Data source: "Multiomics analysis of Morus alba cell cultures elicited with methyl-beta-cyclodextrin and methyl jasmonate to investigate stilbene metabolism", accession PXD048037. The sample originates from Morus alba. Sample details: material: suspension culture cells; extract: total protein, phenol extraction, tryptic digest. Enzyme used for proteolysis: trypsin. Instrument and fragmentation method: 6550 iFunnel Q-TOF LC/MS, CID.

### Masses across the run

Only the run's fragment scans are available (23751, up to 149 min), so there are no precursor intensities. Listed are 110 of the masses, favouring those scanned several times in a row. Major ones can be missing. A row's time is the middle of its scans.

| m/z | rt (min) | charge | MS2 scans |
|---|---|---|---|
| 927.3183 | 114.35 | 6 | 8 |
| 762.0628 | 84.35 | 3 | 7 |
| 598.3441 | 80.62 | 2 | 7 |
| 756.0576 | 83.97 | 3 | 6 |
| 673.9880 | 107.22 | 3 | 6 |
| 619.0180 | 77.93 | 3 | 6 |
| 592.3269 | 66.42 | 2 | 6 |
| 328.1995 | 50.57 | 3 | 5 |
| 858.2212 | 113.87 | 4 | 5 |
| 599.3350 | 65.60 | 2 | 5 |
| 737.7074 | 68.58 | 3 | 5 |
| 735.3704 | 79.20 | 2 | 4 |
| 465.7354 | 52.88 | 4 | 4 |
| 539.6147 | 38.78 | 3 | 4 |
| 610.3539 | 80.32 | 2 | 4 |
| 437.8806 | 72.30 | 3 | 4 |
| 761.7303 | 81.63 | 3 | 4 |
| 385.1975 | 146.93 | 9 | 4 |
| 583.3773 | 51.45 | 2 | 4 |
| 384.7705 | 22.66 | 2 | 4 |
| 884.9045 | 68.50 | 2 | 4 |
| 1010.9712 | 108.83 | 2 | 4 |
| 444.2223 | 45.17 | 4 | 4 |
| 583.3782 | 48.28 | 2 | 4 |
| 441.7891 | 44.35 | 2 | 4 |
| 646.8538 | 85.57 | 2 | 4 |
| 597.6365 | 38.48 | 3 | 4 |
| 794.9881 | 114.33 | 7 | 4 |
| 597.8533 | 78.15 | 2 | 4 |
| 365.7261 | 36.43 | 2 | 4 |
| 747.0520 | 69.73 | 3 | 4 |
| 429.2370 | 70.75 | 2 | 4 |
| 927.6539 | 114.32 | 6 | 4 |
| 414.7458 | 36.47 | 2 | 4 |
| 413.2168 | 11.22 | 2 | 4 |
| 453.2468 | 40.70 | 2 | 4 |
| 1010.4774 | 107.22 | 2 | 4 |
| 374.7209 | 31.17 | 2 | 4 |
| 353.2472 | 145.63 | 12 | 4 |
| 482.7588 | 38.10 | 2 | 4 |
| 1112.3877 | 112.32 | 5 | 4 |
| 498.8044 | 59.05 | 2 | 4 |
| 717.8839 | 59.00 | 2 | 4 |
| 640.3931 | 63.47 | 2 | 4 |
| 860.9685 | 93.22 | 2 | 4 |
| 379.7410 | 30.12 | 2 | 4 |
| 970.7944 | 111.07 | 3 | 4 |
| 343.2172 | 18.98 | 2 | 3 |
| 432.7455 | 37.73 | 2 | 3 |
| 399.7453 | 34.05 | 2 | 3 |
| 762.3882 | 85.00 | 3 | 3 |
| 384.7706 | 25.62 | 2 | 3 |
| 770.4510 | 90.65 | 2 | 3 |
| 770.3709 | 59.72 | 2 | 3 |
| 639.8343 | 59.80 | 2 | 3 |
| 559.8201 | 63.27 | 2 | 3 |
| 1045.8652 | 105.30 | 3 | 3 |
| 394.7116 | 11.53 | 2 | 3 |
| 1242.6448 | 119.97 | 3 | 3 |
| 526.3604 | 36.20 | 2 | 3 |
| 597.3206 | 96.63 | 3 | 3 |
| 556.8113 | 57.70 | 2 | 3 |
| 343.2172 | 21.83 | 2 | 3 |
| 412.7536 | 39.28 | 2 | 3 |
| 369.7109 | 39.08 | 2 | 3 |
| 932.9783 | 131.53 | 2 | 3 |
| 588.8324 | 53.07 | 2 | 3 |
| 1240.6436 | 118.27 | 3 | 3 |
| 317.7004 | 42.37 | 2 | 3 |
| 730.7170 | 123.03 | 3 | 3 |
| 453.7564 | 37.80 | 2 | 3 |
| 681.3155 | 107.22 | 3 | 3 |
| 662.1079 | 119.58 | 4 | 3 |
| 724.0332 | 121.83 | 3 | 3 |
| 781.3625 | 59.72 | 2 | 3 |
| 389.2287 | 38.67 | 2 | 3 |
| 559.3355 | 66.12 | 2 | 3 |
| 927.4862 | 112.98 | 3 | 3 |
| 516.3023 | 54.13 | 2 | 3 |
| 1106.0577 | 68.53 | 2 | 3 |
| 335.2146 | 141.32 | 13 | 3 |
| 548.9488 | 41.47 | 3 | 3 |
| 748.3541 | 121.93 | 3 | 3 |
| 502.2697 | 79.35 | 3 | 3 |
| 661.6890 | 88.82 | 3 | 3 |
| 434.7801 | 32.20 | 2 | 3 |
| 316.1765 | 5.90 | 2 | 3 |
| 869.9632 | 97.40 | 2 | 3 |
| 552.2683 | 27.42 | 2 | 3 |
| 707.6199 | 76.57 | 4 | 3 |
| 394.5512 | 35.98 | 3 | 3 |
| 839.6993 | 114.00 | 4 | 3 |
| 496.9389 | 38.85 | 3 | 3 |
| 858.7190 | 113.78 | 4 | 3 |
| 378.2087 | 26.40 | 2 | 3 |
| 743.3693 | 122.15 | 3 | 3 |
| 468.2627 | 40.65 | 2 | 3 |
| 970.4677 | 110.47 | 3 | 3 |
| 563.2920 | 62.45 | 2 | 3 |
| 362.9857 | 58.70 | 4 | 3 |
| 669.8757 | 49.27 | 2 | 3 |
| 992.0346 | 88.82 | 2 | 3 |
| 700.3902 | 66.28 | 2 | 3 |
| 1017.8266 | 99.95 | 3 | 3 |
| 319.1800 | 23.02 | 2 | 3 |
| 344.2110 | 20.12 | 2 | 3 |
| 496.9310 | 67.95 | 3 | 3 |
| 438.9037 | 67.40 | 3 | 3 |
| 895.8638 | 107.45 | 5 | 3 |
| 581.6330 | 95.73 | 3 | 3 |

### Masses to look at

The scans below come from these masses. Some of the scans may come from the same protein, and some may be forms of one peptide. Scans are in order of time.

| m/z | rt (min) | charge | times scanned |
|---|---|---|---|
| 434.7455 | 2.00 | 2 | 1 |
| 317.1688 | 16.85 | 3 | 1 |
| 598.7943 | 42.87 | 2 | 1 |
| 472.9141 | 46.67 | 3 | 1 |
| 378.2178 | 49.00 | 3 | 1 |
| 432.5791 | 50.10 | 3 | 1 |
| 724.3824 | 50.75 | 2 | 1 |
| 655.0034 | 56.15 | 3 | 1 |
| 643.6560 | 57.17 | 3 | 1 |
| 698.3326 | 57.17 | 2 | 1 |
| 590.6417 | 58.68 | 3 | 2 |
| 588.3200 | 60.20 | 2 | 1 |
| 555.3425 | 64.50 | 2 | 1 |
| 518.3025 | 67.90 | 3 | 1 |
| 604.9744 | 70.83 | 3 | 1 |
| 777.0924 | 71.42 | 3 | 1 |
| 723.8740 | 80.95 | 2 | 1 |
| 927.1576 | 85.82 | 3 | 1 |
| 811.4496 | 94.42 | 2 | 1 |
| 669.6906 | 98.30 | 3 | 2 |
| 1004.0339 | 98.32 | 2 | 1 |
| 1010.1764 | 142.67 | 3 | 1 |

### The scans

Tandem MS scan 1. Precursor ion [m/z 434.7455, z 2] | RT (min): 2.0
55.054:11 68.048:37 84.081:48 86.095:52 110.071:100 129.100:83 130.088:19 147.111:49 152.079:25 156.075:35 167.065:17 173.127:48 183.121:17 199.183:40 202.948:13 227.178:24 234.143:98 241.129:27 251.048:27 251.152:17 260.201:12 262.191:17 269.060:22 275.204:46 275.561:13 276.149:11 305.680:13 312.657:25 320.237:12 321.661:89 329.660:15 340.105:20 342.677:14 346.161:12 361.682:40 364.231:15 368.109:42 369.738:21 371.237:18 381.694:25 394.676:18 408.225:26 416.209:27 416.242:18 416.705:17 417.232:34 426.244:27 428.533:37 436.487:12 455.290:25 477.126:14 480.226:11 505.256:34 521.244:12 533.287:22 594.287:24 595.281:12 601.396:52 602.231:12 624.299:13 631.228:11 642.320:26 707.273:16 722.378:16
Interpretation: LLHDDKK 90%
Source protein: alpha-mannosidase (L484_008682, W9R0T3, Morus notabilis)
Ion assignments:
55.054 11 unknown
68.048 37 unknown
84.081 48 imm(K-17)
86.095 52 imm(L/I)
110.071 100 imm(H)
129.100 83 y1-18
130.088 19 y1-17
147.111 49 y1
152.079 25 unknown
156.075 35 unknown
167.065 17 unknown
173.127 48 unknown
183.121 17 unknown
199.183 40 a2
202.948 13 unknown
227.178 24 b2
234.143 98 unknown
241.129 27 unknown
251.048 27 unknown
251.152 17 unknown
260.201 12 unknown
262.191 17 unknown
269.060 22 unknown
275.204 46 y2
275.561 13 unknown
276.149 11 unknown
305.680 13 unknown
312.657 25 y5-18(2+)
320.237 12 unknown
321.661 89 y5(2+)
329.660 15 unknown
340.105 20 unknown
342.677 14 unknown
346.161 12 unknown
361.682 40 unknown
364.231 15 b3
368.109 42 unknown
369.738 21 unknown
371.237 18 unknown
381.694 25 unknown
394.676 18 unknown
408.225 26 unknown
416.209 27 unknown
416.242 18 unknown
416.705 17 unknown
417.232 34 unknown
426.244 27 unknown
428.533 37 unknown
436.487 12 unknown
455.290 25 unknown
477.126 14 unknown
480.226 11 unknown
505.256 34 y4
521.244 12 unknown
533.287 22 unknown
594.287 24 b5
595.281 12 unknown
601.396 52 unknown
602.231 12 unknown
624.299 13 y5-18
631.228 11 unknown
642.320 26 y5
707.273 16 unknown
722.378 16 b6

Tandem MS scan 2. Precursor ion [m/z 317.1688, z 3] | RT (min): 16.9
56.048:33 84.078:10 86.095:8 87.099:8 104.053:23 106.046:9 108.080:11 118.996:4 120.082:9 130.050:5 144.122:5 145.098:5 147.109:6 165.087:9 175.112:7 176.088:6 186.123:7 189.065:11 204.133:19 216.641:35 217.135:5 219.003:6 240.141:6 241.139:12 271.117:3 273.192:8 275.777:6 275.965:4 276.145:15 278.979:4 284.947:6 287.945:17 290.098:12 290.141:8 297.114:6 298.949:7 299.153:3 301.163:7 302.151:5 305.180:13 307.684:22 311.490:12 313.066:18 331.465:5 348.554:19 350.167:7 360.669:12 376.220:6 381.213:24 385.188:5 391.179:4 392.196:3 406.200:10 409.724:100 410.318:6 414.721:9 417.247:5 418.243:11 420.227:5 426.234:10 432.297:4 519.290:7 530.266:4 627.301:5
Interpretation: MGLTDTRR 90%
Source protein: Epidermis-specific secreted glycoprotein EP1 (L484_018656, W9SNF9, Morus notabilis)
Ion assignments:
56.048 33 unknown
84.078 10 unknown
86.095 8 imm(L/I)
87.099 8 unknown
104.053 23 imm(M)
106.046 9 unknown
108.080 11 unknown
118.996 4 unknown
120.082 9 unknown
130.050 5 unknown
144.122 5 unknown
145.098 5 unknown
147.109 6 unknown
165.087 9 unknown
175.112 7 unknown
176.088 6 unknown
186.123 7 unknown
189.065 11 b2
204.133 19 unknown
216.641 35 unknown
217.135 5 unknown
219.003 6 unknown
240.141 6 unknown
241.139 12 unknown
271.117 3 unknown
273.192 8 unknown
275.777 6 unknown
275.965 4 unknown
276.145 15 unknown
278.979 4 unknown
284.947 6 unknown
287.945 17 unknown
290.098 12 unknown
290.141 8 unknown
297.114 6 unknown
298.949 7 unknown
299.153 3 unknown
301.163 7 unknown
302.151 5 b3
305.180 13 unknown
307.684 22 unknown
311.490 12 precursor-17(3+)
313.066 18 unknown
331.465 5 unknown
348.554 19 unknown
350.167 7 unknown
360.669 12 unknown
376.220 6 unknown
381.213 24 y6(2+)
385.188 5 b4-18
391.179 4 unknown
392.196 3 unknown
406.200 10 unknown
409.724 100 y7(2+)
410.318 6 unknown
414.721 9 unknown
417.247 5 unknown
418.243 11 unknown
420.227 5 unknown
426.234 10 unknown
432.297 4 unknown
519.290 7 unknown
530.266 4 y4-17
627.301 5 unknown

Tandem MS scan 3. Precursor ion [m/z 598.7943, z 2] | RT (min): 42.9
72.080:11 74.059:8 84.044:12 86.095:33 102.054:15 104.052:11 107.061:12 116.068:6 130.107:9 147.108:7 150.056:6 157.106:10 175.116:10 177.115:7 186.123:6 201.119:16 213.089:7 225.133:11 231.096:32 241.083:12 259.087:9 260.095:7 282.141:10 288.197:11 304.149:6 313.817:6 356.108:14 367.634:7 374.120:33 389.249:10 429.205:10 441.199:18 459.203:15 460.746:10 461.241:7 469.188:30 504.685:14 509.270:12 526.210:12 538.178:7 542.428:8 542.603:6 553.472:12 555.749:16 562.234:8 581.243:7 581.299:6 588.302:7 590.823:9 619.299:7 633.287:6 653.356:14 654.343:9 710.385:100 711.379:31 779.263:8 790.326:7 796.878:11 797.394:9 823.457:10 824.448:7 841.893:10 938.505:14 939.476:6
Interpretation: EEDIGTYTIR 99%
Source protein: NmrA-like domain-containing protein (L484_018564, W9QRT5, Morus notabilis)
Ion assignments:
72.080 11 unknown
74.059 8 imm(T)
84.044 12 imm(E-18)
86.095 33 imm(L/I)
102.054 15 a1
104.052 11 unknown
107.061 12 unknown
116.068 6 unknown
130.107 9 unknown
147.108 7 unknown
150.056 6 unknown
157.106 10 y1-18
175.116 10 y1
177.115 7 unknown
186.123 6 unknown
201.119 16 unknown
213.089 7 unknown
225.133 11 unknown
231.096 32 a2
241.083 12 b2-18
259.087 9 b2
260.095 7 unknown
282.141 10 unknown
288.197 11 y2
304.149 6 unknown
313.817 6 unknown
356.108 14 b3-18
367.634 7 unknown
374.120 33 b3
389.249 10 y3
429.205 10 unknown
441.199 18 unknown
459.203 15 unknown
460.746 10 y8-18(2+)
461.241 7 y8-17(2+)
469.188 30 b4-18
504.685 14 unknown
509.270 12 unknown
526.210 12 b5-18
538.178 7 unknown
542.428 8 unknown
542.603 6 unknown
553.472 12 unknown
555.749 16 unknown
562.234 8 unknown
581.243 7 unknown
581.299 6 unknown
588.302 7 unknown
590.823 9 unknown
619.299 7 unknown
633.287 6 unknown
653.356 14 y5
654.343 9 unknown
710.385 100 y6
711.379 31 unknown
779.263 8 unknown
790.326 7 b7-18
796.878 11 unknown
797.394 9 unknown
823.457 10 y7
824.448 7 unknown
841.893 10 unknown
938.505 14 y8
939.476 6 unknown

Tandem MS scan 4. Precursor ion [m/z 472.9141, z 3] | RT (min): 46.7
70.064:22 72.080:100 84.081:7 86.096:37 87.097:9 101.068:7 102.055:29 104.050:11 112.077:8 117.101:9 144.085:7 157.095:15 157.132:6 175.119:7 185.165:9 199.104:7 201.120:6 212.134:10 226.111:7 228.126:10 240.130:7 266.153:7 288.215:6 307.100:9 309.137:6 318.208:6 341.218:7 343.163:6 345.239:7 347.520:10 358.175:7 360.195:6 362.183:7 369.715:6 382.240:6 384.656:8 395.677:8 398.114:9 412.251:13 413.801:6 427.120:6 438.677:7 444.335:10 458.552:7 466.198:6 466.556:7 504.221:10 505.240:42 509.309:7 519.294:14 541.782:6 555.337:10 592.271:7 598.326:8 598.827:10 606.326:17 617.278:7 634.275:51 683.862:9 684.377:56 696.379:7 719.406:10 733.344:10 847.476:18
Interpretation: RLVWEVEGSGER 90%
Source protein: alpha-mannosidase (L484_008682, W9R0T3, Morus notabilis)
Ion assignments:
70.064 22 unknown
72.080 100 imm(V)
84.081 7 unknown
86.096 37 imm(L/I)
87.097 9 unknown
101.068 7 unknown
102.055 29 imm(E)
104.050 11 unknown
112.077 8 unknown
117.101 9 unknown
144.085 7 unknown
157.095 15 unknown
157.132 6 unknown
175.119 7 y1
185.165 9 unknown
199.104 7 unknown
201.120 6 unknown
212.134 10 unknown
226.111 7 unknown
228.126 10 unknown
240.130 7 unknown
266.153 7 unknown
288.215 6 unknown
307.100 9 unknown
309.137 6 unknown
318.208 6 unknown
341.218 7 unknown
343.163 6 unknown
345.239 7 unknown
347.520 10 unknown
358.175 7 y7-18(2+)
360.195 6 unknown
362.183 7 unknown
369.715 6 unknown
382.240 6 unknown
384.656 8 unknown
395.677 8 unknown
398.114 9 unknown
412.251 13 unknown
413.801 6 unknown
427.120 6 unknown
438.677 7 unknown
444.335 10 unknown
458.552 7 unknown
466.198 6 unknown
466.556 7 unknown
504.221 10 unknown
505.240 42 y5
509.309 7 unknown
519.294 14 unknown
541.782 6 unknown
555.337 10 b4
592.271 7 unknown
598.326 8 unknown
598.827 10 unknown
606.326 17 unknown
617.278 7 unknown
634.275 51 y6
683.862 9 unknown
684.377 56 b5
696.379 7 unknown
719.406 10 unknown
733.344 10 y7
847.476 18 unknown
Probable co-eluting peptide: VGALSIVC(cam)K, charge 2, m/z 473.77; its peaks: b2 157.095, b4 341.218, y4 519.294, y5 606.326, y6 719.406

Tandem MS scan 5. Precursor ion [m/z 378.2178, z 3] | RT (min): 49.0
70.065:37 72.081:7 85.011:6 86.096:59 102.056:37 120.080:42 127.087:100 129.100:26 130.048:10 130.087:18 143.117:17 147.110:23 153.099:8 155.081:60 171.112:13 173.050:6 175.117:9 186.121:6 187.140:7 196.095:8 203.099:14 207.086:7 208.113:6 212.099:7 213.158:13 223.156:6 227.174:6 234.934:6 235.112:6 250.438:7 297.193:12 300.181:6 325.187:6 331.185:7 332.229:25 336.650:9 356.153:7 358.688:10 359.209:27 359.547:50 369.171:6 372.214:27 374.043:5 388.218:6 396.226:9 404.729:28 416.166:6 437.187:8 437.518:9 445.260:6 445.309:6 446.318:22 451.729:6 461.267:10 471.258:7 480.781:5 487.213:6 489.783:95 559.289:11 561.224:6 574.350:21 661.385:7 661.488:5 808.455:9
Interpretation: GPGLFSEIGKK 99%
Source protein: Mitochondrial outer membrane protein porin 2 (L484_009397, W9RIY9, Morus notabilis)
Ion assignments:
70.065 37 imm(P)
72.081 7 unknown
85.011 6 unknown
86.096 59 imm(L/I)
102.056 37 unknown
120.080 42 imm(F)
127.087 100 a2
129.100 26 y1-18
130.048 10 unknown
130.087 18 y1-17
143.117 17 internal GL-28
147.110 23 y1
153.099 8 unknown
155.081 60 b2
171.112 13 internal GL
173.050 6 unknown
175.117 9 unknown
186.121 6 internal GK
187.140 7 unknown
196.095 8 unknown
203.099 14 unknown
207.086 7 unknown
208.113 6 unknown
212.099 7 b3
213.158 13 unknown
223.156 6 y4(2+)
227.174 6 unknown
234.934 6 unknown
235.112 6 unknown
250.438 7 unknown
297.193 12 a4
300.181 6 unknown
325.187 6 b4
331.185 7 unknown
332.229 25 y3
336.650 9 unknown
356.153 7 unknown
358.688 10 unknown
359.209 27 y10(3+)
359.547 50 unknown
369.171 6 unknown
372.214 27 precursor-18(3+)
374.043 5 unknown
388.218 6 unknown
396.226 9 y7-17(2+)
404.729 28 y7(2+)
416.166 6 unknown
437.187 8 unknown
437.518 9 unknown
445.260 6 unknown
445.309 6 y4
446.318 22 unknown
451.729 6 unknown
461.267 10 y8(2+)
471.258 7 unknown
480.781 5 y9-18(2+)
487.213 6 unknown
489.783 95 y9(2+)
559.289 11 b6
561.224 6 unknown
574.350 21 y5
661.385 7 y6
661.488 5 unknown
808.455 9 y7

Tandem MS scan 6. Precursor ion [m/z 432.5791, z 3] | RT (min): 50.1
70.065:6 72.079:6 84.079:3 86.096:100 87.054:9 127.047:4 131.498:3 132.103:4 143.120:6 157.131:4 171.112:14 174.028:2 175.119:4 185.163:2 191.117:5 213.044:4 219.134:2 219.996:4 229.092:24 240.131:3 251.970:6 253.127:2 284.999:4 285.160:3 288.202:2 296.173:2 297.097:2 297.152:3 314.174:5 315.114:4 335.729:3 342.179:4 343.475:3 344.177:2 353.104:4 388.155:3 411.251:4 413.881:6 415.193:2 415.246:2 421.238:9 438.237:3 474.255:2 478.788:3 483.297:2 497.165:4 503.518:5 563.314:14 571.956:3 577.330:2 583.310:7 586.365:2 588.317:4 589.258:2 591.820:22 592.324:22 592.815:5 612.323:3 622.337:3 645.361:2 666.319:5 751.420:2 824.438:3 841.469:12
Interpretation: IGGNLPGVHYIR 99%
Source protein: monodehydroascorbate reductase (NADH) (L484_024220, W9QH91, Morus notabilis)
Ion assignments:
70.065 6 imm(P)
72.079 6 imm(V)
84.079 3 unknown
86.096 100 imm(L/I)
87.054 9 unknown
127.047 4 unknown
131.498 3 unknown
132.103 4 unknown
143.120 6 a2
157.131 4 unknown
171.112 14 b2
174.028 2 unknown
175.119 4 y1
185.163 2 unknown
191.117 5 unknown
213.044 4 unknown
219.134 2 unknown
219.996 4 unknown
229.092 24 internal GGN
240.131 3 unknown
251.970 6 unknown
253.127 2 unknown
284.999 4 unknown
285.160 3 unknown
288.202 2 y2
296.173 2 unknown
297.097 2 unknown
297.152 3 unknown
314.174 5 unknown
315.114 4 unknown
335.729 3 unknown
342.179 4 b4
343.475 3 unknown
344.177 2 unknown
353.104 4 unknown
388.155 3 unknown
411.251 4 unknown
413.881 6 unknown
415.193 2 unknown
415.246 2 unknown
421.238 9 y7(2+)
438.237 3 b5-17
474.255 2 unknown
478.788 3 unknown
483.297 2 unknown
497.165 4 unknown
503.518 5 unknown
563.314 14 y10(2+)
571.956 3 unknown
577.330 2 unknown
583.310 7 y11-17(2+)
586.365 2 unknown
588.317 4 y4
589.258 2 unknown
591.820 22 y11(2+)
592.324 22 y11(2+)+i
592.815 5 unknown
612.323 3 unknown
622.337 3 unknown
645.361 2 unknown
666.319 5 unknown
751.420 2 unknown
824.438 3 y7-17
841.469 12 y7

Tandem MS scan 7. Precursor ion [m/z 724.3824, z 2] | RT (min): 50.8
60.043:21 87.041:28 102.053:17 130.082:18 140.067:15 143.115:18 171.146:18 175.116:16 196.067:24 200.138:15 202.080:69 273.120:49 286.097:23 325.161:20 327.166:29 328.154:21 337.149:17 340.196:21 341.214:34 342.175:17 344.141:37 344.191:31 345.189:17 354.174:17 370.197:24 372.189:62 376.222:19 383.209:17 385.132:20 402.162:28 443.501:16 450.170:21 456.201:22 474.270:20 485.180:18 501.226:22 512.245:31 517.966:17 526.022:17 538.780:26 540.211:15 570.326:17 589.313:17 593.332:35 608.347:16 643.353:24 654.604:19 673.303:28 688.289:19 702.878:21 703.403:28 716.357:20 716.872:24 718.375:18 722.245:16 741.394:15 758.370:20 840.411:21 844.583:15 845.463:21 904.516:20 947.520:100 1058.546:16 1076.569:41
Interpretation: SNAVEPAK(carb)SVFGAK 35%; or something unlisted 65%
Source protein: NmrA-like domain-containing protein (L484_018564, W9QRT5, Morus notabilis), if the peptide is right
Ion assignments:
60.043 21 a1
87.041 28 unknown
102.053 17 imm(E)
130.082 18 unknown
140.067 15 unknown
143.115 18 unknown
171.146 18 unknown
175.116 16 unknown
196.067 24 unknown
200.138 15 y2-18
202.080 69 b2
273.120 49 b3
286.097 23 unknown
325.161 20 unknown
327.166 29 unknown
328.154 21 unknown
337.149 17 unknown
340.196 21 internal PAK(carb)
341.214 34 unknown
342.175 17 unknown
344.141 37 unknown
344.191 31 a4
345.189 17 unknown
354.174 17 b4-18
370.197 24 unknown
372.189 62 b4
376.222 19 unknown
383.209 17 unknown
385.132 20 unknown
402.162 28 unknown
443.501 16 unknown
450.170 21 unknown
456.201 22 unknown
474.270 20 y9(2+)
485.180 18 unknown
501.226 22 b5
512.245 31 unknown
517.966 17 unknown
526.022 17 unknown
538.780 26 y10(2+)
540.211 15 unknown
570.326 17 unknown
589.313 17 unknown
593.332 35 unknown
608.347 16 y6
643.353 24 unknown
654.604 19 unknown
673.303 28 unknown
688.289 19 unknown
702.878 21 unknown
703.403 28 unknown
716.357 20 unknown
716.872 24 unknown
718.375 18 unknown
722.245 16 unknown
741.394 15 unknown
758.370 20 unknown
840.411 21 b8
844.583 15 unknown
845.463 21 unknown
904.516 20 unknown
947.520 100 y9
1058.546 16 y10-18
1076.569 41 y10

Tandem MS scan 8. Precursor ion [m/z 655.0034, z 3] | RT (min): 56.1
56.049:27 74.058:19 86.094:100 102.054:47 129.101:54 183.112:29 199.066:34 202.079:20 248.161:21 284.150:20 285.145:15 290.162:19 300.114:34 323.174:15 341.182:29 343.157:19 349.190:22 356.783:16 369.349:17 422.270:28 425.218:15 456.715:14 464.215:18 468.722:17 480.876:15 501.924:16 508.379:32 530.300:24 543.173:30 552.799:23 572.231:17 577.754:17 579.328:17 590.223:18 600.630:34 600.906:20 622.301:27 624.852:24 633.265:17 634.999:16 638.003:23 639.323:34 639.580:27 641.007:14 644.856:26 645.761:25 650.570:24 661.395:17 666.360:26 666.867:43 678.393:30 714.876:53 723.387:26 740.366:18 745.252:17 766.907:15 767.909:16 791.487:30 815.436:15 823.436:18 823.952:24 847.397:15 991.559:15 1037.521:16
Interpretation: ESTLSNPDKAEIVNK(carb)FK 70%; or ESTLSNPDKAEIVNKFK(carb) 15%; or something unlisted 15%
Source protein: NmrA-like domain-containing protein (L484_018564, W9QRT5, Morus notabilis)
Ion assignments, assuming the first:
56.049 27 unknown
74.058 19 unknown
86.094 100 imm(L/I)
102.054 47 a1
129.101 54 y1-18
183.112 29 unknown
199.066 34 unknown
202.079 20 unknown
248.161 21 unknown
284.150 20 unknown
285.145 15 unknown
290.162 19 y4(2+)
300.114 34 b3-18
323.174 15 unknown
341.182 29 internal PDK
343.157 19 unknown
349.190 22 unknown
356.783 16 unknown
369.349 17 unknown
422.270 28 unknown
425.218 15 unknown
456.715 14 unknown
464.215 18 unknown
468.722 17 unknown
480.876 15 unknown
501.924 16 unknown
508.379 32 unknown
530.300 24 unknown
543.173 30 unknown
552.799 23 unknown
572.231 17 unknown
577.754 17 unknown
579.328 17 y4
590.223 18 unknown
600.630 34 unknown
600.906 20 unknown
622.301 27 unknown
624.852 24 unknown
633.265 17 unknown
634.999 16 unknown
638.003 23 unknown
639.323 34 unknown
639.580 27 unknown
641.007 14 unknown
644.856 26 unknown
645.761 25 unknown
650.570 24 unknown
661.395 17 unknown
666.360 26 y11(2+)
666.867 43 unknown
678.393 30 y5
714.876 53 y12-17(2+)
723.387 26 y12(2+)
740.366 18 unknown
745.252 17 unknown
766.907 15 y13(2+)
767.909 16 unknown
791.487 30 y6
815.436 15 unknown
823.436 18 y14(2+)
823.952 24 unknown
847.397 15 unknown
991.559 15 y8
1037.521 16 unknown

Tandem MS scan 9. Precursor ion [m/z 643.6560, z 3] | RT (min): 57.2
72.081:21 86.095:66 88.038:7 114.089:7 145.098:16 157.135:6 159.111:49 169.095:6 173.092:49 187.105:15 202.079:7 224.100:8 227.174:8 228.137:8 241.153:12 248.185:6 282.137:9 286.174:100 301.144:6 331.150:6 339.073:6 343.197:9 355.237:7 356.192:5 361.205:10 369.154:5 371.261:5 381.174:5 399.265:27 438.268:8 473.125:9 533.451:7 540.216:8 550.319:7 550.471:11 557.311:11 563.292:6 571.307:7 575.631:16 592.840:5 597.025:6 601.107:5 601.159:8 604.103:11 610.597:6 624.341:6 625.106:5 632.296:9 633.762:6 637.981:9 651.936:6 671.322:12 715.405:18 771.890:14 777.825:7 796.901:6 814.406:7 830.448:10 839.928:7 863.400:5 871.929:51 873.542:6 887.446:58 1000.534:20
Interpretation: SVGGSSLNDGQIELM(ox)LHR 60%; or something unlisted 40%
Source protein: alpha-mannosidase (L484_008682, W9R0T3, Morus notabilis), if the peptide is right
Ion assignments:
72.081 21 imm(V)
86.095 66 imm(L/I)
88.038 7 imm(D)
114.089 7 unknown
145.098 16 unknown
157.135 6 unknown
159.111 49 a2
169.095 6 b2-18
173.092 49 unknown
187.105 15 b2
202.079 7 unknown
224.100 8 unknown
227.174 8 unknown
228.137 8 unknown
241.153 12 unknown
248.185 6 unknown
282.137 9 unknown
286.174 100 unknown
301.144 6 unknown
331.150 6 unknown
339.073 6 unknown
343.197 9 y5(2+)
355.237 7 unknown
356.192 5 unknown
361.205 10 unknown
369.154 5 unknown
371.261 5 unknown
381.174 5 unknown
399.265 27 unknown
438.268 8 unknown
473.125 9 unknown
533.451 7 unknown
540.216 8 unknown
550.319 7 unknown
550.471 11 unknown
557.311 11 unknown
563.292 6 unknown
571.307 7 unknown
575.631 16 unknown
592.840 5 unknown
597.025 6 unknown
601.107 5 unknown
601.159 8 unknown
604.103 11 unknown
610.597 6 unknown
624.341 6 unknown
625.106 5 unknown
632.296 9 unknown
633.762 6 unknown
637.981 9 precursor-17(3+)
651.936 6 unknown
671.322 12 y11(2+)
715.405 18 unknown
771.890 14 unknown
777.825 7 unknown
796.901 6 unknown
814.406 7 unknown
830.448 10 unknown
839.928 7 y16-64(2+)
863.400 5 y16-17(2+)
871.929 51 y16(2+)
873.542 6 unknown
887.446 58 unknown
1000.534 20 unknown

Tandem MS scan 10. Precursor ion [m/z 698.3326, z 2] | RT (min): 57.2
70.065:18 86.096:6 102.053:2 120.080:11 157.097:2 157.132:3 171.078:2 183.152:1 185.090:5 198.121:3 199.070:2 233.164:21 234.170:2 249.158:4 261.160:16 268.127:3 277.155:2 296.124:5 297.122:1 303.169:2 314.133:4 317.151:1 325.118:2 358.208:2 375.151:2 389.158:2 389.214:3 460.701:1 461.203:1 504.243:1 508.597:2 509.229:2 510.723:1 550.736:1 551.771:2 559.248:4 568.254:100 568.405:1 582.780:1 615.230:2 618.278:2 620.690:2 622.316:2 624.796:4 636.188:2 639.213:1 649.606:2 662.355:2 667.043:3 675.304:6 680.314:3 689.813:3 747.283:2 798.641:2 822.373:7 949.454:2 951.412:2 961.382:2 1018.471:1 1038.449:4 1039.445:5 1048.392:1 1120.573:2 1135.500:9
Interpretation: FLPSEFGNDVDR 99%
Source protein: NmrA-like domain-containing protein (L484_018564, W9QRT5, Morus notabilis)
Ion assignments:
70.065 18 imm(P)
86.096 6 imm(L/I)
102.053 2 unknown
120.080 11 imm(F)
157.097 2 internal PS-28
157.132 3 unknown
171.078 2 unknown
183.152 1 unknown
185.090 5 internal PS
198.121 3 unknown
199.070 2 unknown
233.164 21 a2
234.170 2 unknown
249.158 4 unknown
261.160 16 b2
268.127 3 unknown
277.155 2 unknown
296.124 5 internal PSE-18
297.122 1 unknown
303.169 2 unknown
314.133 4 internal PSE
317.151 1 unknown
325.118 2 unknown
358.208 2 unknown
375.151 2 unknown
389.158 2 unknown
389.214 3 y3
460.701 1 unknown
461.203 1 internal PSEF
504.243 1 y4
508.597 2 unknown
509.229 2 unknown
510.723 1 y9-18(2+)
550.736 1 unknown
551.771 2 unknown
559.248 4 y10-18(2+)
568.254 100 y10(2+)
568.405 1 unknown
582.780 1 unknown
615.230 2 unknown
618.278 2 y5
620.690 2 unknown
622.316 2 unknown
624.796 4 y11(2+)
636.188 2 unknown
639.213 1 unknown
649.606 2 unknown
662.355 2 unknown
667.043 3 unknown
675.304 6 y6
680.314 3 unknown
689.813 3 precursor-17(2+)
747.283 2 unknown
798.641 2 unknown
822.373 7 y7
949.454 2 unknown
951.412 2 y8
961.382 2 unknown
1018.471 1 unknown
1038.449 4 y9
1039.445 5 y9+i
1048.392 1 unknown
1120.573 2 unknown
1135.500 9 y10

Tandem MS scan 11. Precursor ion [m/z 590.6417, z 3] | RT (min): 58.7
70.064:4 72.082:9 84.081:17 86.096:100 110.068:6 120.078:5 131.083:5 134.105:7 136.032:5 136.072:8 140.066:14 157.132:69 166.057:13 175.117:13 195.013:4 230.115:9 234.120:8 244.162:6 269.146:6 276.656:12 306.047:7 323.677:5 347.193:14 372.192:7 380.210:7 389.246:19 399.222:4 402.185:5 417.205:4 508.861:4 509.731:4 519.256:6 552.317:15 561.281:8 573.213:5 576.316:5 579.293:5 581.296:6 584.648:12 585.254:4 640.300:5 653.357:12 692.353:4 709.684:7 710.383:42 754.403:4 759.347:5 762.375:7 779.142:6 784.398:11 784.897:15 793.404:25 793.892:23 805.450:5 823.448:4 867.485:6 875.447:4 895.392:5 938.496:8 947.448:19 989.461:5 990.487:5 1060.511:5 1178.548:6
Relative to scan 3, this peptide measures about 573.33 Da heavier. Recurring here: that scan's y1, y3, y5, y6 and y8. Shifted by that mass: that scan's b3 to 947.448 (b8 here).
Interpretation: AIFNKEEDIGTYTIR 99%
Source protein: NmrA-like domain-containing protein (L484_018564, W9QRT5, Morus notabilis)
Ion assignments:
70.064 4 unknown
72.082 9 unknown
84.081 17 imm(K-17)
86.096 100 imm(L/I)
110.068 6 unknown
120.078 5 unknown
131.083 5 unknown
134.105 7 unknown
136.032 5 unknown
136.072 8 unknown
140.066 14 unknown
157.132 69 a2
166.057 13 unknown
175.117 13 y1
195.013 4 unknown
230.115 9 unknown
234.120 8 unknown
244.162 6 unknown
269.146 6 unknown
276.656 12 y4(2+)
306.047 7 unknown
323.677 5 unknown
347.193 14 unknown
372.192 7 unknown
380.210 7 unknown
389.246 19 y3
399.222 4 unknown
402.185 5 unknown
417.205 4 unknown
508.861 4 unknown
509.731 4 unknown
519.256 6 internal FNKE
552.317 15 y4
561.281 8 unknown
573.213 5 unknown
576.316 5 unknown
579.293 5 unknown
581.296 6 unknown
584.648 12 precursor-18(3+)
585.254 4 unknown
640.300 5 unknown
653.357 12 y5
692.353 4 unknown
709.684 7 unknown
710.383 42 y6
754.403 4 unknown
759.347 5 unknown
762.375 7 unknown
779.142 6 unknown
784.398 11 y13-18(2+)
784.897 15 y13-17(2+)
793.404 25 y13(2+)
793.892 23 unknown
805.450 5 y7-18
823.448 4 unknown
867.485 6 unknown
875.447 4 unknown
895.392 5 unknown
938.496 8 y8
947.448 19 b8
989.461 5 unknown
990.487 5 unknown
1060.511 5 b9
1178.548 6 y10-18

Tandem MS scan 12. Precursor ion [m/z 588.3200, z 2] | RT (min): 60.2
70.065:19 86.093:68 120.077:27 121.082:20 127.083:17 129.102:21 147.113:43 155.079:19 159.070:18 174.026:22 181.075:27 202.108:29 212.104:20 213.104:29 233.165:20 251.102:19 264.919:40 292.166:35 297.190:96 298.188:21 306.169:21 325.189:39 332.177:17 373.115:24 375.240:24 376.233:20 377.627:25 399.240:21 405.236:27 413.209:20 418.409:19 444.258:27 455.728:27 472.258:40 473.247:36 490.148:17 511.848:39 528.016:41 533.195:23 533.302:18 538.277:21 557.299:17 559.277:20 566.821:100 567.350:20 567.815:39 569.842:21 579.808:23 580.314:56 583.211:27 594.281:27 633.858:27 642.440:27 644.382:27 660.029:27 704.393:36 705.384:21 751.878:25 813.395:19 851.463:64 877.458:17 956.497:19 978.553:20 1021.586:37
Compared with scan 5, this peptide measures about 42.99 Da heavier. The peaks in common include scan 5's b2, b3, b4, b6 and y1. Moved by the same mass: that scan's y6 to 704.393, y7 to 851.463.
Interpretation: GPGLFSEIGK(carb)K 90%
Source protein: Mitochondrial outer membrane protein porin 2 (L484_009397, W9RIY9, Morus notabilis)
Ion assignments:
70.065 19 imm(P)
86.093 68 unknown
120.077 27 unknown
121.082 20 unknown
127.083 17 unknown
129.102 21 y1-18
147.113 43 y1
155.079 19 b2
159.070 18 unknown
174.026 22 unknown
181.075 27 unknown
202.108 29 unknown
212.104 20 b3
213.104 29 unknown
233.165 20 unknown
251.102 19 unknown
264.919 40 unknown
292.166 35 unknown
297.190 96 unknown
298.188 21 unknown
306.169 21 unknown
325.189 39 b4
332.177 17 unknown
373.115 24 unknown
375.240 24 y3
376.233 20 unknown
377.627 25 unknown
399.240 21 unknown
405.236 27 unknown
413.209 20 unknown
418.409 19 unknown
444.258 27 unknown
455.728 27 unknown
472.258 40 b5
473.247 36 unknown
490.148 17 unknown
511.848 39 unknown
528.016 41 unknown
533.195 23 unknown
533.302 18 unknown
538.277 21 unknown
557.299 17 unknown
559.277 20 b6
566.821 100 unknown
567.350 20 unknown
567.815 39 unknown
569.842 21 unknown
579.808 23 precursor-17(2+)
580.314 56 unknown
583.211 27 unknown
594.281 27 unknown
633.858 27 unknown
642.440 27 unknown
644.382 27 unknown
660.029 27 unknown
704.393 36 y6
705.384 21 unknown
751.878 25 unknown
813.395 19 unknown
851.463 64 y7
877.458 17 unknown
956.497 19 unknown
978.553 20 unknown
1021.586 37 y9

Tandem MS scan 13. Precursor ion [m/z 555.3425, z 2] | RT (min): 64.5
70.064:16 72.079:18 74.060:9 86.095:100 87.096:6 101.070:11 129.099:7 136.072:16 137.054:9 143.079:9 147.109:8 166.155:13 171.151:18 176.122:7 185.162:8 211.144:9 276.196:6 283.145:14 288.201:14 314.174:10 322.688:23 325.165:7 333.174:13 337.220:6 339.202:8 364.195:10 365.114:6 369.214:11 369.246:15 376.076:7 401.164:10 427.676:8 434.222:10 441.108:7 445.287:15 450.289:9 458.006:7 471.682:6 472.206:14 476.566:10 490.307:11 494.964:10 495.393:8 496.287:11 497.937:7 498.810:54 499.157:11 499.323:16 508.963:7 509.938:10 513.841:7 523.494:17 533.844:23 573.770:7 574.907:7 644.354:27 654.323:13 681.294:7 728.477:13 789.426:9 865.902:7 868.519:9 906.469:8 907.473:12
Interpretation: unidentified

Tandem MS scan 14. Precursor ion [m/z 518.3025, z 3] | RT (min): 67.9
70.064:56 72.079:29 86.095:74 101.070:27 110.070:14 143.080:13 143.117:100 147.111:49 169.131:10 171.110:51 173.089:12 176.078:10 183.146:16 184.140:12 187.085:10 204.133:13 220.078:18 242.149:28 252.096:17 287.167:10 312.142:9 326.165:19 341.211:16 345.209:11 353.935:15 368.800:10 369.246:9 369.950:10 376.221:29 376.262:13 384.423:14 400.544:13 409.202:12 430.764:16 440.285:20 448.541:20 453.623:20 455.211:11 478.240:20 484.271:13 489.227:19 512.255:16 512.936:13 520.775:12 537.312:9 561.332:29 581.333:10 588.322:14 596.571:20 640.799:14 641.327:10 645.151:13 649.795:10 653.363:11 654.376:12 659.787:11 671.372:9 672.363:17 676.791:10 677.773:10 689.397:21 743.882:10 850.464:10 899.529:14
Interpretation: AVAVVVDPIQSVK(carb)GK 90%
Source protein: 26S proteasome non-ATPase regulatory subunit 14 (L484_003377, W9R085, Morus notabilis)
Ion assignments:
70.064 56 imm(P)
72.079 29 imm(V)
86.095 74 imm(L/I)
101.070 27 imm(Q)
110.070 14 unknown
143.080 13 unknown
143.117 100 a2
147.111 49 y1
169.131 10 unknown
171.110 51 b2
173.089 12 unknown
176.078 10 unknown
183.146 16 unknown
184.140 12 unknown
187.085 10 unknown
204.133 13 y2
220.078 18 unknown
242.149 28 b3
252.096 17 unknown
287.167 10 unknown
312.142 9 unknown
326.165 19 unknown
341.211 16 unknown
345.209 11 unknown
353.935 15 unknown
368.800 10 unknown
369.246 9 internal VAVV
369.950 10 unknown
376.221 29 unknown
376.262 13 unknown
384.423 14 unknown
400.544 13 unknown
409.202 12 unknown
430.764 16 unknown
440.285 20 b5
448.541 20 unknown
453.623 20 unknown
455.211 11 unknown
478.240 20 unknown
484.271 13 unknown
489.227 19 unknown
512.255 16 unknown
512.936 13 unknown
520.775 12 unknown
537.312 9 unknown
561.332 29 y5
581.333 10 unknown
588.322 14 unknown
596.571 20 unknown
640.799 14 unknown
641.327 10 unknown
645.151 13 unknown
649.795 10 unknown
653.363 11 unknown
654.376 12 b7
659.787 11 unknown
671.372 9 y6-18
672.363 17 y6-17
676.791 10 unknown
677.773 10 unknown
689.397 21 y6
743.882 10 unknown
850.464 10 unknown
899.529 14 y8

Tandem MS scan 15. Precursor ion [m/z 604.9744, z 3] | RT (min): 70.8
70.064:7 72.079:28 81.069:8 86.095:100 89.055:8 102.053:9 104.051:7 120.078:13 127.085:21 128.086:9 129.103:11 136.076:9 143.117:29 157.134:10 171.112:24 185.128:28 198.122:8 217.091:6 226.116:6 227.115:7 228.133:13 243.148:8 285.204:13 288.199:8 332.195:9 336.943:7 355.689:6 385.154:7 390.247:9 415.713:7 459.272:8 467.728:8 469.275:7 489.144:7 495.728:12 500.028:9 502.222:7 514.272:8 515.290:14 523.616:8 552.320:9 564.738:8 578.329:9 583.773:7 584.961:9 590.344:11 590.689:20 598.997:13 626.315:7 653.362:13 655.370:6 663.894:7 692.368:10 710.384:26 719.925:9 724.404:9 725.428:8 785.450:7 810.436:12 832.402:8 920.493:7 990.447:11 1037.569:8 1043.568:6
Compared with scan 11, the neutral mass is about 43.00 Da heavier. Shared peaks include that scan's y4, y5 and y6. Moved by the same mass: that scan's b8 to 990.447.
Interpretation: AIFNK(carb)EEDIGTYTIR 80%; or something unlisted 20%
Source protein: NmrA-like domain-containing protein (L484_018564, W9QRT5, Morus notabilis), if the peptide is right
Ion assignments:
70.064 7 unknown
72.079 28 unknown
81.069 8 unknown
86.095 100 imm(L/I)
89.055 8 unknown
102.053 9 unknown
104.051 7 unknown
120.078 13 imm(F)
127.085 21 unknown
128.086 9 unknown
129.103 11 unknown
136.076 9 imm(Y)
143.117 29 unknown
157.134 10 a2
171.112 24 unknown
185.128 28 b2
198.122 8 unknown
217.091 6 unknown
226.116 6 unknown
227.115 7 unknown
228.133 13 unknown
243.148 8 unknown
285.204 13 unknown
288.199 8 y2
332.195 9 b3
336.943 7 unknown
355.689 6 y6(2+)
385.154 7 unknown
390.247 9 unknown
415.713 7 unknown
459.272 8 unknown
467.728 8 unknown
469.275 7 unknown
489.144 7 unknown
495.728 12 b8(2+)
500.028 9 unknown
502.222 7 unknown
514.272 8 unknown
515.290 14 unknown
523.616 8 unknown
552.320 9 y4
564.738 8 unknown
578.329 9 unknown
583.773 7 unknown
584.961 9 unknown
590.344 11 unknown
590.689 20 unknown
598.997 13 unknown
626.315 7 unknown
653.362 13 y5
655.370 6 unknown
663.894 7 unknown
692.368 10 y6-18
710.384 26 y6
719.925 9 unknown
724.404 9 unknown
725.428 8 unknown
785.450 7 unknown
810.436 12 unknown
832.402 8 unknown
920.493 7 y8-18
990.447 11 b8
1037.569 8 unknown
1043.568 6 unknown

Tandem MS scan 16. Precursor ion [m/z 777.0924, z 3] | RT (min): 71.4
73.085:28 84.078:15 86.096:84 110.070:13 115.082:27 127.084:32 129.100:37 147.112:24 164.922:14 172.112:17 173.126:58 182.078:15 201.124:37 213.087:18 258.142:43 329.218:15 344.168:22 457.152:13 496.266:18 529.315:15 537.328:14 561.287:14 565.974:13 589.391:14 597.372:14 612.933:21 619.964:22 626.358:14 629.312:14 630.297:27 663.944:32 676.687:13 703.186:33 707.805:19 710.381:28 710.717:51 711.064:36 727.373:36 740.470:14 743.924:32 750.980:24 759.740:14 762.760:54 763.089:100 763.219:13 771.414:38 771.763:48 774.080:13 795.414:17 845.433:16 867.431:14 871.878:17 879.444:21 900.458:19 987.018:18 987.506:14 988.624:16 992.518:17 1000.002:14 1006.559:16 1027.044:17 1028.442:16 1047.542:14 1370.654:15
Interpretation: no confident match

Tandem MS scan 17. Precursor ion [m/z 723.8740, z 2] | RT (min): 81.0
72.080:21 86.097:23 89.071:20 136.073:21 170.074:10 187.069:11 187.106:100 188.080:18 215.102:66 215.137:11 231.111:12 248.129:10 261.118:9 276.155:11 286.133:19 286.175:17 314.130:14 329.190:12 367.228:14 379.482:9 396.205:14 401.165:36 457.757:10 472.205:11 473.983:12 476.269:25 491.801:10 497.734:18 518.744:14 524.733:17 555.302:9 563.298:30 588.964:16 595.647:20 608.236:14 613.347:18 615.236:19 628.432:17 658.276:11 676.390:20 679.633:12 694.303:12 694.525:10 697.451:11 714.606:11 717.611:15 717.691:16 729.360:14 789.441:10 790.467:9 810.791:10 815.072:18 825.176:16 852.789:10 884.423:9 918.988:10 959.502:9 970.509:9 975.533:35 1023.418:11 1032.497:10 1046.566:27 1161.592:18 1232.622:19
Interpretation: DVADADALISSLEK 99%
Source protein: monodehydroascorbate reductase (NADH) (L484_024220, W9QH91, Morus notabilis)
Ion assignments:
72.080 21 imm(V)
86.097 23 imm(L/I)
89.071 20 unknown
136.073 21 unknown
170.074 10 unknown
187.069 11 internal AD
187.106 100 a2
188.080 18 unknown
215.102 66 b2
215.137 11 unknown
231.111 12 unknown
248.129 10 unknown
261.118 9 unknown
276.155 11 y2
286.133 19 unknown
286.175 17 unknown
314.130 14 unknown
329.190 12 unknown
367.228 14 unknown
379.482 9 unknown
396.205 14 unknown
401.165 36 b4
457.757 10 unknown
472.205 11 b5
473.983 12 unknown
476.269 25 y4
491.801 10 unknown
497.734 18 unknown
518.744 14 unknown
524.733 17 unknown
555.302 9 unknown
563.298 30 y5
588.964 16 unknown
595.647 20 unknown
608.236 14 unknown
613.347 18 unknown
615.236 19 unknown
628.432 17 unknown
658.276 11 b7
676.390 20 y6
679.633 12 unknown
694.303 12 unknown
694.525 10 unknown
697.451 11 unknown
714.606 11 unknown
717.611 15 unknown
717.691 16 unknown
729.360 14 unknown
789.441 10 unknown
790.467 9 unknown
810.791 10 unknown
815.072 18 unknown
825.176 16 unknown
852.789 10 unknown
884.423 9 b9
918.988 10 unknown
959.502 9 unknown
970.509 9 unknown
975.533 35 y9
1023.418 11 unknown
1032.497 10 unknown
1046.566 27 y10
1161.592 18 y11
1232.622 19 y12

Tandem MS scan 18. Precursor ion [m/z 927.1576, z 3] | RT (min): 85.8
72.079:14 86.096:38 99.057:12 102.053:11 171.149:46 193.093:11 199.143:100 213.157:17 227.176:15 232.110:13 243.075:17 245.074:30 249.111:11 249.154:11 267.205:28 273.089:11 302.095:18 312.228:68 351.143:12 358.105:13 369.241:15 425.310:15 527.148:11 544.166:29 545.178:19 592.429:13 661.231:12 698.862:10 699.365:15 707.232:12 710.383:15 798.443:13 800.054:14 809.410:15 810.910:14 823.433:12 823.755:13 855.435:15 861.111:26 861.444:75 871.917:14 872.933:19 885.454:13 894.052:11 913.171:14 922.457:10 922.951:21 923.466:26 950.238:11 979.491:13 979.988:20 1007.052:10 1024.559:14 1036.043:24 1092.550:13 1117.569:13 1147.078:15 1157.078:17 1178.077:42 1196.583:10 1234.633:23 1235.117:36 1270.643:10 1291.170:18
Interpretation: VVILGDGNAK(carb)AIFNKEEDIGTYTIR 30%; or something unlisted 70%
Source protein: NmrA-like domain-containing protein (L484_018564, W9QRT5, Morus notabilis), if the peptide is right
Ion assignments:
72.079 14 imm(V)
86.096 38 imm(L/I)
99.057 12 unknown
102.053 11 unknown
171.149 46 a2
193.093 11 unknown
199.143 100 b2
213.157 17 unknown
227.176 15 unknown
232.110 13 unknown
243.075 17 unknown
245.074 30 unknown
249.111 11 unknown
249.154 11 unknown
267.205 28 unknown
273.089 11 unknown
302.095 18 unknown
312.228 68 b3
351.143 12 unknown
358.105 13 unknown
369.241 15 unknown
425.310 15 b4
527.148 11 unknown
544.166 29 unknown
545.178 19 unknown
592.429 13 unknown
661.231 12 unknown
698.862 10 unknown
699.365 15 unknown
707.232 12 unknown
710.383 15 y6
798.443 13 unknown
800.054 14 unknown
809.410 15 unknown
810.910 14 unknown
823.433 12 unknown
823.755 13 unknown
855.435 15 unknown
861.111 26 y23(3+)
861.444 75 y23(3+)+i
871.917 14 unknown
872.933 19 unknown
885.454 13 y15(2+)
894.052 11 unknown
913.171 14 unknown
922.457 10 unknown
922.951 21 unknown
923.466 26 unknown
950.238 11 unknown
979.491 13 unknown
979.988 20 unknown
1007.052 10 unknown
1024.559 14 unknown
1036.043 24 unknown
1092.550 13 unknown
1117.569 13 unknown
1147.078 15 unknown
1157.078 17 unknown
1178.077 42 y21(2+)
1196.583 10 y10
1234.633 23 y22(2+)
1235.117 36 unknown
1270.643 10 unknown
1291.170 18 y23(2+)

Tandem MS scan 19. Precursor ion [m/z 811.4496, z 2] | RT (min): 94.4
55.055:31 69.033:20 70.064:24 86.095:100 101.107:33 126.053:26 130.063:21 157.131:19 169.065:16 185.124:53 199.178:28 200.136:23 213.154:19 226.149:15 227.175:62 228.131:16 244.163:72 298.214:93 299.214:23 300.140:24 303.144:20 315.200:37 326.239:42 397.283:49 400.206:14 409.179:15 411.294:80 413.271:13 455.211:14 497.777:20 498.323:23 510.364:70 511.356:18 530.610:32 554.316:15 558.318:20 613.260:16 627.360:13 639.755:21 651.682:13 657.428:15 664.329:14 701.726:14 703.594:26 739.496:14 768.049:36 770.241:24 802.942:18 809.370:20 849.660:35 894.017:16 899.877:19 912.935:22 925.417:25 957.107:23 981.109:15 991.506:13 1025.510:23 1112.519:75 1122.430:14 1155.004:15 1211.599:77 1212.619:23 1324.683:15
Interpretation: AILLVSDVFGYEAPK 99%
Source protein: Dienelactone hydrolase domain-containing protein (L484_010041, W9RU07, Morus notabilis)
Ion assignments:
55.055 31 unknown
69.033 20 unknown
70.064 24 imm(P)
86.095 100 imm(L/I)
101.107 33 imm(K)
126.053 26 unknown
130.063 21 unknown
157.131 19 a2
169.065 16 unknown
185.124 53 unknown
199.178 28 unknown
200.136 23 unknown
213.154 19 unknown
226.149 15 unknown
227.175 62 unknown
228.131 16 unknown
244.163 72 y2
298.214 93 b3
299.214 23 unknown
300.140 24 unknown
303.144 20 unknown
315.200 37 y3
326.239 42 unknown
397.283 49 unknown
400.206 14 unknown
409.179 15 unknown
411.294 80 b4
413.271 13 unknown
455.211 14 unknown
497.777 20 unknown
498.323 23 unknown
510.364 70 b5
511.356 18 unknown
530.610 32 unknown
554.316 15 unknown
558.318 20 unknown
613.260 16 unknown
627.360 13 unknown
639.755 21 unknown
651.682 13 unknown
657.428 15 unknown
664.329 14 y6
701.726 14 unknown
703.594 26 unknown
739.496 14 unknown
768.049 36 unknown
770.241 24 unknown
802.942 18 precursor-17(2+)
809.370 20 unknown
849.660 35 unknown
894.017 16 unknown
899.877 19 unknown
912.935 22 unknown
925.417 25 unknown
957.107 23 unknown
981.109 15 unknown
991.506 13 unknown
1025.510 23 y9
1112.519 75 y10
1122.430 14 unknown
1155.004 15 unknown
1211.599 77 y11
1212.619 23 unknown
1324.683 15 y12

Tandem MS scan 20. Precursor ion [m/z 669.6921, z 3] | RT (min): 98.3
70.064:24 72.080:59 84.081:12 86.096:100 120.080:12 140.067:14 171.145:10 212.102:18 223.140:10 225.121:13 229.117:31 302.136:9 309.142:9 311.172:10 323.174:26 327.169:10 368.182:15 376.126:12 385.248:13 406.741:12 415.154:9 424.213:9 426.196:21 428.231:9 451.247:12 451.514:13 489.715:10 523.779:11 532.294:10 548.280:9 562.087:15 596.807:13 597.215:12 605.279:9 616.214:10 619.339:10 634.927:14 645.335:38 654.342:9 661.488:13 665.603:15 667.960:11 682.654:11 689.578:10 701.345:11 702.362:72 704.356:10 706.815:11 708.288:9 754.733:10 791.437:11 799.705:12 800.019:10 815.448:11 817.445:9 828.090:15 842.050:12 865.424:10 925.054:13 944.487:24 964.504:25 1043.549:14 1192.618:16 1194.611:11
Interpretation: GGPVDPQTLVVELGPMEIR 99%
Source protein: alpha-mannosidase (L484_008682, W9R0T3, Morus notabilis)
Ion assignments:
70.064 24 imm(P)
72.080 59 imm(V)
84.081 12 unknown
86.096 100 imm(L/I)
120.080 12 unknown
140.067 14 unknown
171.145 10 unknown
212.102 18 b3
223.140 10 unknown
225.121 13 unknown
229.117 31 internal VE
302.136 9 unknown
309.142 9 unknown
311.172 10 b4
323.174 26 y5(2+)
327.169 10 unknown
368.182 15 unknown
376.126 12 unknown
385.248 13 unknown
406.741 12 unknown
415.154 9 unknown
424.213 9 unknown
426.196 21 b5
428.231 9 unknown
451.247 12 unknown
451.514 13 unknown
489.715 10 unknown
523.779 11 unknown
532.294 10 unknown
548.280 9 y4
562.087 15 unknown
596.807 13 unknown
597.215 12 unknown
605.279 9 unknown
616.214 10 unknown
619.339 10 unknown
634.927 14 unknown
645.335 38 y5
654.342 9 unknown
661.488 13 unknown
665.603 15 unknown
667.960 11 unknown
682.654 11 unknown
689.578 10 unknown
701.345 11 unknown
702.362 72 y6
704.356 10 unknown
706.815 11 unknown
708.288 9 unknown
754.733 10 unknown
791.437 11 y14(2+)
799.705 12 unknown
800.019 10 unknown
815.448 11 y7
817.445 9 unknown
828.090 15 unknown
842.050 12 unknown
865.424 10 unknown
925.054 13 unknown
944.487 24 y8
964.504 25 b10
1043.549 14 y9
1192.618 16 b12
1194.611 11 unknown

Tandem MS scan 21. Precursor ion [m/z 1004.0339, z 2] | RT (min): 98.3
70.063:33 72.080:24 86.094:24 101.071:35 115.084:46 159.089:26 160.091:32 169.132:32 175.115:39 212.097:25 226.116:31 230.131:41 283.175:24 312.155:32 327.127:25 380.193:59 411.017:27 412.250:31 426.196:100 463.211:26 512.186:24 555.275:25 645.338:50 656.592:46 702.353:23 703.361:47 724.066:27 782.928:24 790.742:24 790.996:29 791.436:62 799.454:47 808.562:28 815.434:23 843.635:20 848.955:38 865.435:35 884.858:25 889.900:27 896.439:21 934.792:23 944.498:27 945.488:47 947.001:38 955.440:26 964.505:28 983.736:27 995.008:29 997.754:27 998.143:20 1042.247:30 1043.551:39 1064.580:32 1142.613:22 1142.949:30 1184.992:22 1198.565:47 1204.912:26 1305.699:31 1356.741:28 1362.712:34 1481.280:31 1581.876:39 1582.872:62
The same neutral mass as scan 20, in a different charge state and at about the same time. Recurring here: that scan's b5, b10, y5, y6, y7, y8, y9 and y14(2+).
Interpretation: GGPVDPQTLVVELGPMEIR 99%
Source protein: alpha-mannosidase (L484_008682, W9R0T3, Morus notabilis)
Ion assignments:
70.063 33 imm(P)
72.080 24 imm(V)
86.094 24 imm(L/I)
101.071 35 imm(Q)
115.084 46 unknown
159.089 26 unknown
160.091 32 unknown
169.132 32 unknown
175.115 39 y1
212.097 25 unknown
226.116 31 unknown
230.131 41 unknown
283.175 24 unknown
312.155 32 internal PVD
327.127 25 unknown
380.193 59 unknown
411.017 27 unknown
412.250 31 unknown
426.196 100 b5
463.211 26 unknown
512.186 24 unknown
555.275 25 unknown
645.338 50 y5
656.592 46 unknown
702.353 23 y6
703.361 47 unknown
724.066 27 unknown
782.928 24 y14-17(2+)
790.742 24 unknown
790.996 29 unknown
791.436 62 y14(2+)
799.454 47 unknown
808.562 28 unknown
815.434 23 y7
843.635 20 unknown
848.955 38 y15(2+)
865.435 35 b9
884.858 25 unknown
889.900 27 unknown
896.439 21 unknown
934.792 23 unknown
944.498 27 y8
945.488 47 unknown
947.001 38 y17(2+)
955.440 26 unknown
964.505 28 b10
983.736 27 unknown
995.008 29 precursor-18(2+)
997.754 27 unknown
998.143 20 unknown
1042.247 30 unknown
1043.551 39 y9
1064.580 32 unknown
1142.613 22 y10
1142.949 30 unknown
1184.992 22 unknown
1198.565 47 unknown
1204.912 26 unknown
1305.699 31 b13
1356.741 28 y12
1362.712 34 b14
1481.280 31 unknown
1581.876 39 y14
1582.872 62 y14+i

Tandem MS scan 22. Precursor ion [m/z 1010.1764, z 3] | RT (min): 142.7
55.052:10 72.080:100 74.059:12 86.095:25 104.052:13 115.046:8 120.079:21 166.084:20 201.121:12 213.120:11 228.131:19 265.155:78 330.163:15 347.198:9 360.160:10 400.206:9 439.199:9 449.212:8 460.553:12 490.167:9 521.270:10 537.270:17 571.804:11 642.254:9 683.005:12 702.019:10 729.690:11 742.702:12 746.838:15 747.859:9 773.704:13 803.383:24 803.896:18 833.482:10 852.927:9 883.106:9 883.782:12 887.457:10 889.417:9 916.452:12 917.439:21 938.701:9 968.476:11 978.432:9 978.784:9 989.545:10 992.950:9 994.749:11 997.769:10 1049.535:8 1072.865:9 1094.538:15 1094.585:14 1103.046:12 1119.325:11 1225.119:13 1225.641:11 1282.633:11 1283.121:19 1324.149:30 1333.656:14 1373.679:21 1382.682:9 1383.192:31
Interpretation: HLEE(me)HVSNLMSSNIVQTLGTMLDTVVF 20%; or HLE(me)EHVSNLMSSNIVQTLGTMLDTVVF 20%; or something unlisted 60%
Source protein: 26S proteasome non-ATPase regulatory subunit 14 (L484_003377, W9R085, Morus notabilis), if the peptide is right
Ion assignments, assuming the first:
55.052 10 unknown
72.080 100 imm(V)
74.059 12 imm(T)
86.095 25 imm(L/I)
104.052 13 imm(M)
115.046 8 unknown
120.079 21 imm(F)
166.084 20 y1
201.121 12 internal TV
213.120 11 unknown
228.131 19 internal NL
265.155 78 y2
330.163 15 internal LDT
347.198 9 unknown
360.160 10 internal MLD
400.206 9 unknown
439.199 9 unknown
449.212 8 unknown
460.553 12 unknown
490.167 9 unknown
521.270 10 unknown
537.270 17 b9(2+)
571.804 11 unknown
642.254 9 unknown
683.005 12 unknown
702.019 10 unknown
729.690 11 unknown
742.702 12 unknown
746.838 15 b13(2+)
747.859 9 unknown
773.704 13 unknown
803.383 24 b14(2+)
803.896 18 unknown
833.482 10 unknown
852.927 9 b15(2+)
883.106 9 unknown
883.782 12 y24(3+)
887.457 10 unknown
889.417 9 unknown
916.452 12 unknown
917.439 21 unknown
938.701 9 unknown
968.476 11 unknown
978.432 9 unknown
978.784 9 unknown
989.545 10 unknown
992.950 9 unknown
994.749 11 unknown
997.769 10 unknown
1049.535 8 unknown
1072.865 9 unknown
1094.538 15 b20-17(2+)
1094.585 14 unknown
1103.046 12 b20(2+)
1119.325 11 unknown
1225.119 13 b22(2+)
1225.641 11 unknown
1282.633 11 b23(2+)
1283.121 19 unknown
1324.149 30 b24-18(2+)
1333.656 14 unknown
1373.679 21 b25-18(2+)
1382.682 9 b25(2+)
1383.192 31 unknown

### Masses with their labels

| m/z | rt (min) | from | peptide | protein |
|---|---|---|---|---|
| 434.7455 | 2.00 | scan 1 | LLHDDKK | alpha-mannosidase (W9R0T3) |
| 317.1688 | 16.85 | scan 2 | MGLTDTRR | Epidermis-specific secreted glycoprotein EP1 (W9SNF9) |
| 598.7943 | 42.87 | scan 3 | EEDIGTYTIR | NmrA-like domain-containing protein (W9QRT5) |
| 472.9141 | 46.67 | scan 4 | RLVWEVEGSGER | alpha-mannosidase (W9R0T3) |
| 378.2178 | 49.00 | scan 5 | GPGLFSEIGKK | Mitochondrial outer membrane protein porin 2 (W9RIY9) |
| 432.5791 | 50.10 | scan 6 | IGGNLPGVHYIR | monodehydroascorbate reductase (NADH) (W9QH91) |
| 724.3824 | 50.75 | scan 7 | SNAVEPAK(carb)SVFGAK (only a guess) | NmrA-like domain-containing protein (W9QRT5), if the peptide is right |
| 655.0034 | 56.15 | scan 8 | ESTLSNPDKAEIVNK(carb)FK (site uncertain) | NmrA-like domain-containing protein (W9QRT5) |
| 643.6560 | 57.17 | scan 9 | SVGGSSLNDGQIELM(ox)LHR (uncertain) | alpha-mannosidase (W9R0T3), if the peptide is right |
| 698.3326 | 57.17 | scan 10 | FLPSEFGNDVDR | NmrA-like domain-containing protein (W9QRT5) |
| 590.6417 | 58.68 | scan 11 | AIFNKEEDIGTYTIR | NmrA-like domain-containing protein (W9QRT5) |
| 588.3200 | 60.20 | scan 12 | GPGLFSEIGK(carb)K | Mitochondrial outer membrane protein porin 2 (W9RIY9) |
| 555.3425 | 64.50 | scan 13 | unknown | - |
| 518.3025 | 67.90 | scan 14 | AVAVVVDPIQSVK(carb)GK | 26S proteasome non-ATPase regulatory subunit 14 (W9R085) |
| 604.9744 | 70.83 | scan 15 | AIFNK(carb)EEDIGTYTIR (uncertain) | NmrA-like domain-containing protein (W9QRT5), if the peptide is right |
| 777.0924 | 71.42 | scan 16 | unknown | - |
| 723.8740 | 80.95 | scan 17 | DVADADALISSLEK | monodehydroascorbate reductase (NADH) (W9QH91) |
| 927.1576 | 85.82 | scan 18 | VVILGDGNAK(carb)AIFNKEEDIGTYTIR (only a guess) | NmrA-like domain-containing protein (W9QRT5), if the peptide is right |
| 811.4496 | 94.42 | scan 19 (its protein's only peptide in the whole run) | AILLVSDVFGYEAPK | Dienelactone hydrolase domain-containing protein (W9RU07) (rests on one peptide) |
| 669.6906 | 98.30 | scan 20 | GGPVDPQTLVVELGPMEIR | alpha-mannosidase (W9R0T3) |
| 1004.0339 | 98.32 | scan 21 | GGPVDPQTLVVELGPMEIR | alpha-mannosidase (W9R0T3) |
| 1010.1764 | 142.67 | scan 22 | HLEE(me)HVSNLMSSNIVQTLGTMLDTVVF (only a guess) | 26S proteasome non-ATPase regulatory subunit 14 (W9R085), if the peptide is right |

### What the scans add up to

- Scans 1, 4, 20 and 21: 3 peptides of alpha-mannosidase (L484_008682, W9R0T3, Morus notabilis). These scans cover residues 687-693, 842-853 and 859-877 of its 891 residues. Scan 9 may belong here too.
- Scans 3, 8, 10 and 11: 4 peptides of NmrA-like domain-containing protein (L484_018564, W9QRT5, Morus notabilis). These scans cover residues 139-155, 210-221 and 288-302 of its 410 residues. Scans 7, 15 and 18 may belong here too.
- Scans 6 and 17: 2 peptides of monodehydroascorbate reductase (NADH) (L484_024220, W9QH91, Morus notabilis). These scans cover residues 184-209 of its 491 residues.